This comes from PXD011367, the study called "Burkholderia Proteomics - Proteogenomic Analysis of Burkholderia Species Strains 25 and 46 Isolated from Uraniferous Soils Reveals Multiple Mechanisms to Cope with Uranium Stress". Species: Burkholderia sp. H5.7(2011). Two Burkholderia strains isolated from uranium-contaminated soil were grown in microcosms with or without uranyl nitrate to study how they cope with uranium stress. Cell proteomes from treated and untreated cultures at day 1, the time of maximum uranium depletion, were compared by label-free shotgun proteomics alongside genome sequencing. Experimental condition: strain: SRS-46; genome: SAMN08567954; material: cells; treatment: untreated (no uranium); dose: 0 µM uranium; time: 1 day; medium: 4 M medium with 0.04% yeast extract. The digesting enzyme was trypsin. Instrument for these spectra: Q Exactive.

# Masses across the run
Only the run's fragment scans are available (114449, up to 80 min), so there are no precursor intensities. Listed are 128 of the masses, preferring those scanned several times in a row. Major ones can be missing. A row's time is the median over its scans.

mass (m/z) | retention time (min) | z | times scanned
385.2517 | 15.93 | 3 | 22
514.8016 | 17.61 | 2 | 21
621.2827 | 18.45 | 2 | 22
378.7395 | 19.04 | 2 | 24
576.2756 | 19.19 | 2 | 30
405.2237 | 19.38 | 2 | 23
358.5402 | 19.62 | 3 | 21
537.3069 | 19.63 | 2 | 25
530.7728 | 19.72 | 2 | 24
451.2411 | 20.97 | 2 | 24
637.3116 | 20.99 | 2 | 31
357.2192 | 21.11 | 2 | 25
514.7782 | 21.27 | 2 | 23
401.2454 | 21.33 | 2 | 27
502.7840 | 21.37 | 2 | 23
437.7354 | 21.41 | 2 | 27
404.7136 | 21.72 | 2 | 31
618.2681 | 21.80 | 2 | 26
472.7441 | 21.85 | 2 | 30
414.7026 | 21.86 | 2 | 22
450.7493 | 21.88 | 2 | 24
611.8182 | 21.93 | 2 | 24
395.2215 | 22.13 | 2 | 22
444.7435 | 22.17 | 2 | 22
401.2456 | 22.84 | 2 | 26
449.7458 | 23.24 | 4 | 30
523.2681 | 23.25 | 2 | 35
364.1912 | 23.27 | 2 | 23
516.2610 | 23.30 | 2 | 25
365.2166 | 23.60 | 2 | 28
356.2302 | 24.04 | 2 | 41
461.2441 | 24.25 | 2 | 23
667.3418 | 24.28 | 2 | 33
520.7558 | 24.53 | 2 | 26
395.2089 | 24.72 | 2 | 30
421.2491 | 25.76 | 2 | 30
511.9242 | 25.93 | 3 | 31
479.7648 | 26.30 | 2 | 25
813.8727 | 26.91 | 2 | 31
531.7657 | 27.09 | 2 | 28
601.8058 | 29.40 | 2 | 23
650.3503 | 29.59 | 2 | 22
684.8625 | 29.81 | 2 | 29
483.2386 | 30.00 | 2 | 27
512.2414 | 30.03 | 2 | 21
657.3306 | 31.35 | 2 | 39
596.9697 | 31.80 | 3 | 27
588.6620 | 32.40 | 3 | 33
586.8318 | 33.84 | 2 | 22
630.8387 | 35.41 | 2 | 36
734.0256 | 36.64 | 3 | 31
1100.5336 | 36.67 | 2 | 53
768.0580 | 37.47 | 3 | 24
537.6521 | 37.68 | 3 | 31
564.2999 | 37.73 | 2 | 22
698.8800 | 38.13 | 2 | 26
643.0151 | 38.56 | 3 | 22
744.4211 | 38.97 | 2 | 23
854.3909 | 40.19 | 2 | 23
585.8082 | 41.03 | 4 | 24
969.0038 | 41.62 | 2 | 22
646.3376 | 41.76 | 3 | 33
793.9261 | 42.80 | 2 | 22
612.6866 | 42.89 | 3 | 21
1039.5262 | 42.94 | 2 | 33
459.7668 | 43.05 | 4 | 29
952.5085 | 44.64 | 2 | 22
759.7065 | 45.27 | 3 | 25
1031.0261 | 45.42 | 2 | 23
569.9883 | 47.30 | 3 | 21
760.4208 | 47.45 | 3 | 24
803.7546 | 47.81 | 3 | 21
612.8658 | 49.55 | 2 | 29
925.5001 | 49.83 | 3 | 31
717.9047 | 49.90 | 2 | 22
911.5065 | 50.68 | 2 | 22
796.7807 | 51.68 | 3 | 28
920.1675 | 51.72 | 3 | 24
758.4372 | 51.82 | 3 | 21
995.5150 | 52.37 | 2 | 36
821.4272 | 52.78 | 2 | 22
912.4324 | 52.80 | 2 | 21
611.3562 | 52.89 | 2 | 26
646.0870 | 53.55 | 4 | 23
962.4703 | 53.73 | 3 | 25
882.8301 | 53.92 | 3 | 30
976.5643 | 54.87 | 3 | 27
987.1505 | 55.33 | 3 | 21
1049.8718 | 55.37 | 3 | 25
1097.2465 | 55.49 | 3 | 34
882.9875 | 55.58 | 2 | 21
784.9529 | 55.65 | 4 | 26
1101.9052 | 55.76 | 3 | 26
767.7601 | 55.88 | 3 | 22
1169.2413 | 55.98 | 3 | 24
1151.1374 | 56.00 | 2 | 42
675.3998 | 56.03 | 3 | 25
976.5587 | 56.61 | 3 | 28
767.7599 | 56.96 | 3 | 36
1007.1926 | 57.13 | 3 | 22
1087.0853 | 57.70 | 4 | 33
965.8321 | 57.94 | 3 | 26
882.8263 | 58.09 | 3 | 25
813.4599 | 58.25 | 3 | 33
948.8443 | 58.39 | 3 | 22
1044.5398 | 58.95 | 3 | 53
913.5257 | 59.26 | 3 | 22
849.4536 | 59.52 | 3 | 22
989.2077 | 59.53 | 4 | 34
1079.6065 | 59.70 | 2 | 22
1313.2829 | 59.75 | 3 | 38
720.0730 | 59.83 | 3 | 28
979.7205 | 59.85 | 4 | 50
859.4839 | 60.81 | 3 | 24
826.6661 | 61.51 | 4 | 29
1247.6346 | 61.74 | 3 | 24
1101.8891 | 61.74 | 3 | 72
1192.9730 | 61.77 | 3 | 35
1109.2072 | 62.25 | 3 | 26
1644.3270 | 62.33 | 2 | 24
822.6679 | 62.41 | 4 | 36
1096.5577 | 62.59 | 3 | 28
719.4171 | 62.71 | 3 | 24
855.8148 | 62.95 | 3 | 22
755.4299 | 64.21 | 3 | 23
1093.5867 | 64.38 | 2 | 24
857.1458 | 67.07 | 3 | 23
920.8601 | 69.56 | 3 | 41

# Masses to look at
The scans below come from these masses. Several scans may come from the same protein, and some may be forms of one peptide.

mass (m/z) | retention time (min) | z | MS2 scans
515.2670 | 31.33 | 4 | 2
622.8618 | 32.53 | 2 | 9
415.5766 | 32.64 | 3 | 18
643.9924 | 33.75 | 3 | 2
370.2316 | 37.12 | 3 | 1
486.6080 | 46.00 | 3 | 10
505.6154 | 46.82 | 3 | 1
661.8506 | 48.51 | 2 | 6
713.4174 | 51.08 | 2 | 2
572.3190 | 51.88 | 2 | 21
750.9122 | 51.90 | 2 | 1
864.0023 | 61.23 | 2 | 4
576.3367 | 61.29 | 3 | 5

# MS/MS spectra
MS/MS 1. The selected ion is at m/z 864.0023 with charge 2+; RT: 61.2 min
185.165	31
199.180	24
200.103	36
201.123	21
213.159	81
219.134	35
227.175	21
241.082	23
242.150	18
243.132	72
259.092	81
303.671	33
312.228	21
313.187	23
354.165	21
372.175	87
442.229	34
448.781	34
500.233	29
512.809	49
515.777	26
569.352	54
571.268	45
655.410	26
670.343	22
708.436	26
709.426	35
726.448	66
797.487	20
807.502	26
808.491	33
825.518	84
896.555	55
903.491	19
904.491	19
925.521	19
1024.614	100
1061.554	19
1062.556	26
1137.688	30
Annotation:
  1024.614 b10
  372.175 internal IEE
  825.518 b8
  259.092 internal EE
  213.159 b2
  243.132 internal IE
  726.448 b7
  896.555 b9
  569.352 b11^2
  512.809 b10^2
  200.103 internal AQ
  709.426 b7-NH3
  219.134 y2
  442.229 internal AQIE
  448.781 b9^2
  808.491 b8-NH3
  185.165 a2
  1137.688 b11
  500.233 internal QIEE
  708.436 b7-H2O
  655.410 b6
  807.502 b8-H2O
  199.180 internal LL-CO
  241.082 internal EE-H2O
  313.187 internal AQI
  312.228 b3
  227.175 internal LL
  201.123 y2-H2O
  354.165 internal IEE-H2O
  242.150 internal QI
Candidates:
1. VLVTK[+43.0058]AAVAQIEELLS (85%)
From: Large ribosomal subunit protein uL4 (rplD, A0A095FSX4, Burkholderia cepacia)

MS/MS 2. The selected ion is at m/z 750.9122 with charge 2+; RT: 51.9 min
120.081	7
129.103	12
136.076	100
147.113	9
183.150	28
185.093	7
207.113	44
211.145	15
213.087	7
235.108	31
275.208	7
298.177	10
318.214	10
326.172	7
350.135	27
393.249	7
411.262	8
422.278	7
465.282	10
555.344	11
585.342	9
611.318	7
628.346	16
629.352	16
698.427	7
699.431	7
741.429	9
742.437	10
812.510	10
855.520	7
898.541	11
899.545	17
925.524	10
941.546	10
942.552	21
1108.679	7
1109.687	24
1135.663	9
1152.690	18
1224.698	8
Annotation:
  136.076 imm Y
  207.113 a2
  235.108 b2
  183.150 internal PL-CO
  350.135 b3
  628.346 y4
  211.145 internal PL
  129.103 y1-H2O
  941.546 y7
  465.282 y3
  298.177 internal PLS
  318.214 y2
  741.429 y5
  147.113 y1
  411.262 internal PLSL
  213.087 internal DP
  120.081 imm F
  185.093 internal DP-CO
  611.318 y4-NH3
  326.172 internal DPL
Candidates:
1. YADPLSLIYFK[+43.0058]K (90%)
From: Large ribosomal subunit protein uL4 (rplD, A0A095FSX4, Burkholderia cepacia)

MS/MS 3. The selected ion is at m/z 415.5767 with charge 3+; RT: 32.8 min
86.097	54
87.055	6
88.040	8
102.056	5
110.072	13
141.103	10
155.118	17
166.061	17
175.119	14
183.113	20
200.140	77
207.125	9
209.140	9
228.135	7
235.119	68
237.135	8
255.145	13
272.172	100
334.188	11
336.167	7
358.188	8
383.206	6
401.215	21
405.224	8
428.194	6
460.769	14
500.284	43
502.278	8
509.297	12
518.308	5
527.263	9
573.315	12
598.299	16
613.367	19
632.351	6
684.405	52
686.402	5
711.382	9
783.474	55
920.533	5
Annotation:
  272.172 y2
  200.140 a2
  235.119 internal PH
  783.474 y7
  86.097 imm L/I
  684.405 y6
  500.284 y4
  401.215 y3
  613.367 y5
  175.119 y1
  460.769 y8^2
  255.145 y2-NH3
  110.072 imm H
  509.297 y9^2
  334.188 internal PHV
  209.140 internal HV-CO
  207.125 internal PH-CO
  405.224 internal PHVA
  237.135 internal HV
  228.135 b2
  87.055 a1
  632.351 b6
  383.206 y3-H2O
  102.056 imm E
  518.308 internal PHVAI
  920.533 y8
Candidates:
1. NLPHVAIVEPR (99%)
From: Large ribosomal subunit protein uL4 (rplD, A0A095FSX4, Burkholderia cepacia)

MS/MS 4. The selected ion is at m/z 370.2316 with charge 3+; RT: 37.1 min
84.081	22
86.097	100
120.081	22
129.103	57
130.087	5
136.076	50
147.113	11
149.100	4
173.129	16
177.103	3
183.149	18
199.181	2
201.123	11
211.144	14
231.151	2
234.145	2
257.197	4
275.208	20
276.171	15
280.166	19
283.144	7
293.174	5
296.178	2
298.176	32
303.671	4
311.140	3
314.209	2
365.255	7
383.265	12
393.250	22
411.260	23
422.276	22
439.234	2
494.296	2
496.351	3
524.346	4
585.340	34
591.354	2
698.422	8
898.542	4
Annotation:
  86.097 imm L/I
  129.103 y1-H2O
  136.076 imm Y
  585.340 y4
  298.176 b3
  411.260 b4
  120.081 imm F
  84.081 imm K-NH3
  422.276 y3
  393.250 b4-H2O
  275.208 y2
  280.166 b3-H2O
  183.149 a2
  173.129 internal LS-CO
  276.171 internal FK
  211.144 b2
  383.265 a4
  201.123 internal LS
  147.113 y1
  698.422 y5
  283.144 internal YF-CO
  293.174 y4^2
  130.087 y1-NH3
  257.197 y2-H2O
  524.346 b5
  898.542 y7
  496.351 a5
  311.140 internal YF
  314.209 internal LSL
  439.234 internal YFK
Candidates:
1. PLSLIYFKK (99%)
From: Large ribosomal subunit protein uL4 (rplD, A0A095FSX4, Burkholderia cepacia)

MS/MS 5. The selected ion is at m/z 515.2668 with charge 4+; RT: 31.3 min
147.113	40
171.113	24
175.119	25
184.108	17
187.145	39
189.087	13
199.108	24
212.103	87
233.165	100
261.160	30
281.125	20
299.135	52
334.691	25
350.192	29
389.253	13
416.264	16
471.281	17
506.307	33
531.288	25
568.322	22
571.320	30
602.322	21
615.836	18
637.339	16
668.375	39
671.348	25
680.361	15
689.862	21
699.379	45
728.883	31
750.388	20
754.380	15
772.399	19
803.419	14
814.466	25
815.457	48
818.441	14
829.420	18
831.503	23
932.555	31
Annotation: nothing assigned
Candidates: not identified

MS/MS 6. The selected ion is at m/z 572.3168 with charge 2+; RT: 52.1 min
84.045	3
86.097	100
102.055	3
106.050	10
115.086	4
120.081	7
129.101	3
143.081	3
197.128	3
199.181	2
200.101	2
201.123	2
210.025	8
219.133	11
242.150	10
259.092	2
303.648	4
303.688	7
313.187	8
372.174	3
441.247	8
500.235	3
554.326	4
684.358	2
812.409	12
Compared with scan 1, the neutral mass is about 583.37 Da lighter. The peaks in common include scan 1's y2. Shifted by that mass: scan 1's b7 to 143.081 (b2 here), b8 to 242.150 (b3 here), b9 to 313.187 (b4 here), b10 to 441.247 (b5 here), b11 to 554.326 (b6 here).
Annotation:
  86.097 imm L/I
  812.409 b8
  219.133 y2
  106.050 y1
  242.150 b3
  441.247 b5
  313.187 b4
  115.086 a2
  554.326 b6
  372.174 internal IEE
  500.235 internal QIEE
  102.055 imm E
  84.045 imm E-H2O
  143.081 b2
  200.101 internal AQ
  201.123 y2-H2O
  259.092 internal EE
Candidates:
1. AAVAQIEELLS (99%)
From: Large ribosomal subunit protein uL4 (rplD, A0A095FSX4, Burkholderia cepacia)

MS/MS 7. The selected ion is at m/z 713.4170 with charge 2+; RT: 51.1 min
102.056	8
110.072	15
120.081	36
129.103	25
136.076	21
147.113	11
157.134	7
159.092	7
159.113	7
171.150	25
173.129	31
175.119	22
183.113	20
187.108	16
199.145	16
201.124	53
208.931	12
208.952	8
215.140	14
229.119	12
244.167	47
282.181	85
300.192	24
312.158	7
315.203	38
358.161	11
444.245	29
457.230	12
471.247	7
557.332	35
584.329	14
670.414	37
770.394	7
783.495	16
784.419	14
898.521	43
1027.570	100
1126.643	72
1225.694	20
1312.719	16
Annotation:
  1027.570 y9
  282.181 b3-H2O
  1126.643 y10
  201.124 b2
  244.167 y2
  898.521 y8
  315.203 y3
  670.414 y6
  557.332 y5
  173.129 a2
  444.245 y4
  129.103 y1-H2O
  171.150 internal VV-CO
  300.192 b3
  183.113 b2-H2O
  1225.694 y11
  187.108 internal SV
  199.145 internal VV
  783.495 y7
  1312.719 y12
  229.119 internal VE
  457.230 internal VEDI
  358.161 internal EDI
  147.113 y1
  102.056 imm E
  471.247 internal EDII
  159.113 internal SV-CO
Candidates:
1. LSVVEDIILEAPK (99%)
From: Large ribosomal subunit protein uL4 (rplD, A0A095FSX4, Burkholderia cepacia)

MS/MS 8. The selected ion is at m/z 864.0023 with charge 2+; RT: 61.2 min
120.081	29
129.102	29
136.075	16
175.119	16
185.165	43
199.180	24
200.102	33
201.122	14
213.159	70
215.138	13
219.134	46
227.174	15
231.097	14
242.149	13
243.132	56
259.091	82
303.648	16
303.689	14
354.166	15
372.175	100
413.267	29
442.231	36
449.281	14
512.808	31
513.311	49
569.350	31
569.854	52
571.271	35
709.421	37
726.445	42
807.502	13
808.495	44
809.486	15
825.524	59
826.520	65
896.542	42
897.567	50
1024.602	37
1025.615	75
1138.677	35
Annotation:
  372.175 internal IEE
  213.159 b2
  825.524 b8
  219.134 y2
  808.495 b8-NH3
  185.165 a2
  726.445 b7
  896.542 b9
  709.421 b7-NH3
  1024.602 b10
  569.350 b11^2
  512.808 b10^2
  413.267 b8^2
  354.166 internal IEE-H2O
  201.122 y2-H2O
  807.502 b8-H2O
  242.149 internal AAV
Candidates:
1. VLVTK[+43.0058]AAVAQIEELLS (40%)
From: Large ribosomal subunit protein uL4 (rplD, A0A095FSX4, Burkholderia cepacia), if the peptide is right

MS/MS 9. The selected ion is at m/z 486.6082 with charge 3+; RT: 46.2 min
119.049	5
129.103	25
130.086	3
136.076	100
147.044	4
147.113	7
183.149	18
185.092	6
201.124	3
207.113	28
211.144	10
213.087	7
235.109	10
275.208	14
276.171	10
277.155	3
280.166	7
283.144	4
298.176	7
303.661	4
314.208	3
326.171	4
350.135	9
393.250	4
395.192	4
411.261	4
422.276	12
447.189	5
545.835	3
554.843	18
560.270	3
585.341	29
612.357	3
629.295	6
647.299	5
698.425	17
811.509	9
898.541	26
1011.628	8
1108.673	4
Against scan 2, this peptide measures about 43.01 Da lighter. Recurring here: scan 2's b2, b3 and y1. Shifted by that mass: scan 2's y2 to 275.208, y3 to 422.276, y4 to 585.341, y5 to 698.425, y7 to 898.541.
Annotation:
  136.076 imm Y
  585.341 y4
  207.113 a2
  898.541 y7
  129.103 y1-H2O
  183.149 internal PL-CO
  554.843 y9^2
  698.425 y5
  275.208 y2
  422.276 y3
  276.171 internal FK
  211.144 internal PL
  235.109 b2
  811.509 y6
  350.135 b3
  1011.628 y8
  298.176 internal PLS
  213.087 internal DP
  147.113 y1
  280.166 internal PLS-H2O
  185.092 internal DP-CO
  629.295 b6-H2O
  447.189 b4
  647.299 b6
  326.171 internal DPL
  1108.673 y9
  411.261 internal PLSL
  130.086 y1-NH3
  545.835 y9-H2O^2
  560.270 b5
  314.208 internal LSL
  277.155 internal IY
  201.124 internal LS
  612.357 y10^2
Candidates:
1. YADPLSLIYFKK (99%)
From: Large ribosomal subunit protein uL4 (rplD, A0A095FSX4, Burkholderia cepacia)

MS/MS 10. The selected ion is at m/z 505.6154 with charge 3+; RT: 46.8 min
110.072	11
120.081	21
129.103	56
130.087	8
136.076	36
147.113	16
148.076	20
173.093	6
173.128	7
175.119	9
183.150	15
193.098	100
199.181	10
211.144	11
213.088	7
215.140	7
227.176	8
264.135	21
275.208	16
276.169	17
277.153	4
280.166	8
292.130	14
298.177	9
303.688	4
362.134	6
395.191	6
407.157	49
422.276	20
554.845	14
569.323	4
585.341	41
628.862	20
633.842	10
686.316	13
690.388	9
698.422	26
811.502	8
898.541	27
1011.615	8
Relative to scan 9, the neutral mass is about 57.02 Da heavier. Recurring here: that scan's y2, y3, y4, y5, y6, y7, y8 and y9^2. Shifted by that mass: scan 9's b2 to 292.130, b3 to 407.157.
Annotation:
  193.098 a1
  129.103 y1-H2O
  407.157 b3
  585.341 y4
  136.076 imm Y
  898.541 y7
  698.422 y5
  120.081 imm F
  264.135 a2
  422.276 y3
  276.169 internal FK
  275.208 y2
  147.113 y1
  183.150 internal PL-CO
  554.845 y9^2
  292.130 b2
  686.316 b6-H2O
  211.144 internal PL
  199.181 internal LI-CO
  298.177 internal PLS
  227.176 internal LI
  130.087 y1-NH3
  280.166 internal PLS-H2O
  811.502 y6
  1011.615 y8
  213.088 internal DP
  277.153 internal IY
Candidates:
1. [+57.0215]-YADPLSLIYFKK (70%)
From: Large ribosomal subunit protein uL4 (rplD, A0A095FSX4, Burkholderia cepacia), if the peptide is right

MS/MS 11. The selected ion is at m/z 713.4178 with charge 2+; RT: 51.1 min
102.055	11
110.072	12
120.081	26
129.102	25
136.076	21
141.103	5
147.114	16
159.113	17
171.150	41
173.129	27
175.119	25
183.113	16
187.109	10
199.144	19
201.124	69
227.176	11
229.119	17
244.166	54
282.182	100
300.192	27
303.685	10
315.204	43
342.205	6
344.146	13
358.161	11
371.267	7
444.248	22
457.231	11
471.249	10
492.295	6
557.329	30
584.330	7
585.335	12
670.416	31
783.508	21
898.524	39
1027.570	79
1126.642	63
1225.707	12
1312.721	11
Same precursor as scan 7 and at about the same time. The peaks in common include that scan's y4, y5, y6, y7, y8, y9, y10 and y11.
Annotation:
  282.182 b3-H2O
  1027.570 y9
  201.124 b2
  1126.642 y10
  244.166 y2
  315.204 y3
  171.150 internal VV-CO
  898.524 y8
  670.416 y6
  557.329 y5
  173.129 a2
  300.192 b3
  129.102 y1-H2O
  444.248 y4
  783.508 y7
  199.144 internal VV
  229.119 internal VE
  159.113 internal SV-CO
  147.114 y1
  183.113 b2-H2O
  344.146 internal VED
  1225.707 y11
  358.161 internal EDI
  457.231 internal VEDI
  227.176 internal II
  102.055 imm E
  471.249 internal EDII
  187.109 internal SV
  342.205 internal DII
Candidates:
1. LSVVEDIILEAPK (99%)
From: Large ribosomal subunit protein uL4 (rplD, A0A095FSX4, Burkholderia cepacia)

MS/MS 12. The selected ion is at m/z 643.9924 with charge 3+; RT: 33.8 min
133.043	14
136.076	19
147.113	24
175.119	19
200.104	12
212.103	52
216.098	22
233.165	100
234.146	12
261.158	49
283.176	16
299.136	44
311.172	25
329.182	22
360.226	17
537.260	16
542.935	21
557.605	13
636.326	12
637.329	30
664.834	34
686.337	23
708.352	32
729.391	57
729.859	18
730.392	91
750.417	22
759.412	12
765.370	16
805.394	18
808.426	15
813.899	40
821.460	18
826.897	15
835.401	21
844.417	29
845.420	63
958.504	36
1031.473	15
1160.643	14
Annotation: nothing assigned
Candidates: unassigned

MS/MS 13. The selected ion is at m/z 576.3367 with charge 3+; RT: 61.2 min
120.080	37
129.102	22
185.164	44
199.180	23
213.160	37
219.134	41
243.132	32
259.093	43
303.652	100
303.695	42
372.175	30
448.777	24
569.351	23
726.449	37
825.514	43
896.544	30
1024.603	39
Annotation:
  185.164 a2
  825.514 b8
  259.093 internal EE
  219.134 y2
  1024.603 b10
  213.160 b2
  726.449 b7
  243.132 internal IE
  372.175 internal IEE
  896.544 b9
  448.777 b9^2
  569.351 b11^2
Candidates:
1. VLVTK[+43.0058]AAVAQIEELLS (25%)
From: Large ribosomal subunit protein uL4 (rplD, A0A095FSX4, Burkholderia cepacia), if the peptide is right

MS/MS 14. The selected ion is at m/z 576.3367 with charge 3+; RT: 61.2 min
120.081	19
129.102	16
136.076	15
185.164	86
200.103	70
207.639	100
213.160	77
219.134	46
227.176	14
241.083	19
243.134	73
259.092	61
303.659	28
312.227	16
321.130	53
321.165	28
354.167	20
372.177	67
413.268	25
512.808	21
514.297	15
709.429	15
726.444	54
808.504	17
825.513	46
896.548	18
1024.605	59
Same neutral mass as scan 1, at another charge and at about the same time. Recurring here: scan 1's b2, b3, b7, b8, b9, b10, b10^2 and y2.
Annotation:
  185.164 a2
  213.160 b2
  243.134 internal IE
  200.103 internal AQ
  259.092 internal EE
  1024.605 b10
  726.444 b7
  219.134 y2
  825.513 b8
  413.268 b4
  512.808 b10^2
  896.548 b9
  312.227 b3
  709.429 b7-NH3
Candidates:
1. VLVTK[+43.0058]AAVAQIEELLS (85%)
From: Large ribosomal subunit protein uL4 (rplD, A0A095FSX4, Burkholderia cepacia)

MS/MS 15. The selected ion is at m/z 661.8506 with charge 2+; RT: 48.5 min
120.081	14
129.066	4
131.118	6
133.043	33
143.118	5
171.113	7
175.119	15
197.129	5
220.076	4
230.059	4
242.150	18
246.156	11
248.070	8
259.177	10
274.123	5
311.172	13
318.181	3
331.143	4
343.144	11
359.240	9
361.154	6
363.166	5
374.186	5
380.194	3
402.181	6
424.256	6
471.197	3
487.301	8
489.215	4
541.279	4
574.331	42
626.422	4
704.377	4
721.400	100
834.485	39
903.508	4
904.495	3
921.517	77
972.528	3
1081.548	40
Annotation:
  721.400 y6
  921.517 y8
  574.331 y5
  1081.548 y9
  834.485 y7
  133.043 imm C(cam)
  242.150 b3
  175.119 y1
  120.081 imm F
  343.144 internal LC[+57.0215]S-H2O
  246.156 y2
  359.240 y3
  487.301 y4
  248.070 internal C[+57.0215]S
  171.113 internal GL
  361.154 internal LC[+57.0215]S
  402.181 b4
  374.186 a4
  363.166 internal FSQ
  274.123 internal LC[+57.0215]
  143.118 internal GL-CO
  129.066 b2
  230.059 internal C[+57.0215]S-H2O
  704.377 y6-NH3
  903.508 y8-H2O
  541.279 y9^2
  489.215 b5
  220.076 internal C[+57.0215]S-CO
  331.143 internal GLC[+57.0215]
  904.495 y8-NH3
Candidates:
1. AGLC[+57.0215]SIFSQLAR (99%)
From: Large ribosomal subunit protein uL4 (rplD, A0A095FSX4, Burkholderia cepacia)

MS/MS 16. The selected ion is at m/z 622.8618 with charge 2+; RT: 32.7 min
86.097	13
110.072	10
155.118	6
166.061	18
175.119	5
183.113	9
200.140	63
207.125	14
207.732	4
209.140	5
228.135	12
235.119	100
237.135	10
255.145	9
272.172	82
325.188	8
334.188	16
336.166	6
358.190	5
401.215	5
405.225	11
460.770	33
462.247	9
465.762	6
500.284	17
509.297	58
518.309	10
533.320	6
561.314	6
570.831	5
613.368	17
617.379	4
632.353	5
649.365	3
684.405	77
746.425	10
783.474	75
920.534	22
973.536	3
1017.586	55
Same neutral mass as scan 3, in a different charge state and at about the same time. The peaks in common include scan 3's y3, y4, y5, y6, y7, y8, y8^2 and y9^2.
Annotation:
  235.119 internal PH
  272.172 y2
  684.405 y6
  783.474 y7
  200.140 a2
  509.297 y9^2
  1017.586 y9
  460.770 y8^2
  920.534 y8
  500.284 y4
  613.368 y5
  334.188 internal PHV
  207.125 internal PH-CO
  86.097 imm L/I
  228.135 b2
  405.225 internal PHVA
  110.072 imm H
  237.135 internal HV
  518.309 internal PHVAI
  255.145 y2-NH3
  462.247 b4
  325.188 b3
  533.320 a5
  561.314 b5
  175.119 y1
  401.215 y3
  632.353 b6
  209.140 internal HV-CO
  617.379 internal PHVAIV
Candidates:
1. NLPHVAIVEPR (99%)
From: Large ribosomal subunit protein uL4 (rplD, A0A095FSX4, Burkholderia cepacia)

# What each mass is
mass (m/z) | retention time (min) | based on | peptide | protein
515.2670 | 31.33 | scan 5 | unknown | -
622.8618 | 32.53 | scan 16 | NLPHVAIVEPR | rplD
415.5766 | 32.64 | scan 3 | NLPHVAIVEPR | rplD
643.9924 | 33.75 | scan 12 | unknown | -
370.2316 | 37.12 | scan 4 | PLSLIYFKK | rplD
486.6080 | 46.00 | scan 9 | YADPLSLIYFKK | rplD
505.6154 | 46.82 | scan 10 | [+57.0215]-YADPLSLIYFKK (uncertain) | rplD, if the peptide is right
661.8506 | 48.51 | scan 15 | AGLC[+57.0215]SIFSQLAR | rplD
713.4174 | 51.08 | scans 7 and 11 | LSVVEDIILEAPK | rplD
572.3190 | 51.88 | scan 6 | AAVAQIEELLS | rplD
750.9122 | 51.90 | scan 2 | YADPLSLIYFK[+43.0058]K | rplD
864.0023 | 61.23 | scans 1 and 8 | VLVTK[+43.0058]AAVAQIEELLS | rplD
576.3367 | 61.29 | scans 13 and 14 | VLVTK[+43.0058]AAVAQIEELLS | rplD

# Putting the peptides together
- Scans 1, 2, 3, 4, 6, 7, 9, 11, 14, 15 and 16: 7 peptides of Large ribosomal subunit protein uL4 (rplD, A0A095FSX4, Burkholderia cepacia). These scans cover residues 108-119, 123-135 and 168-206 of its 206 residues. Scans 8, 10 and 13 may belong here too.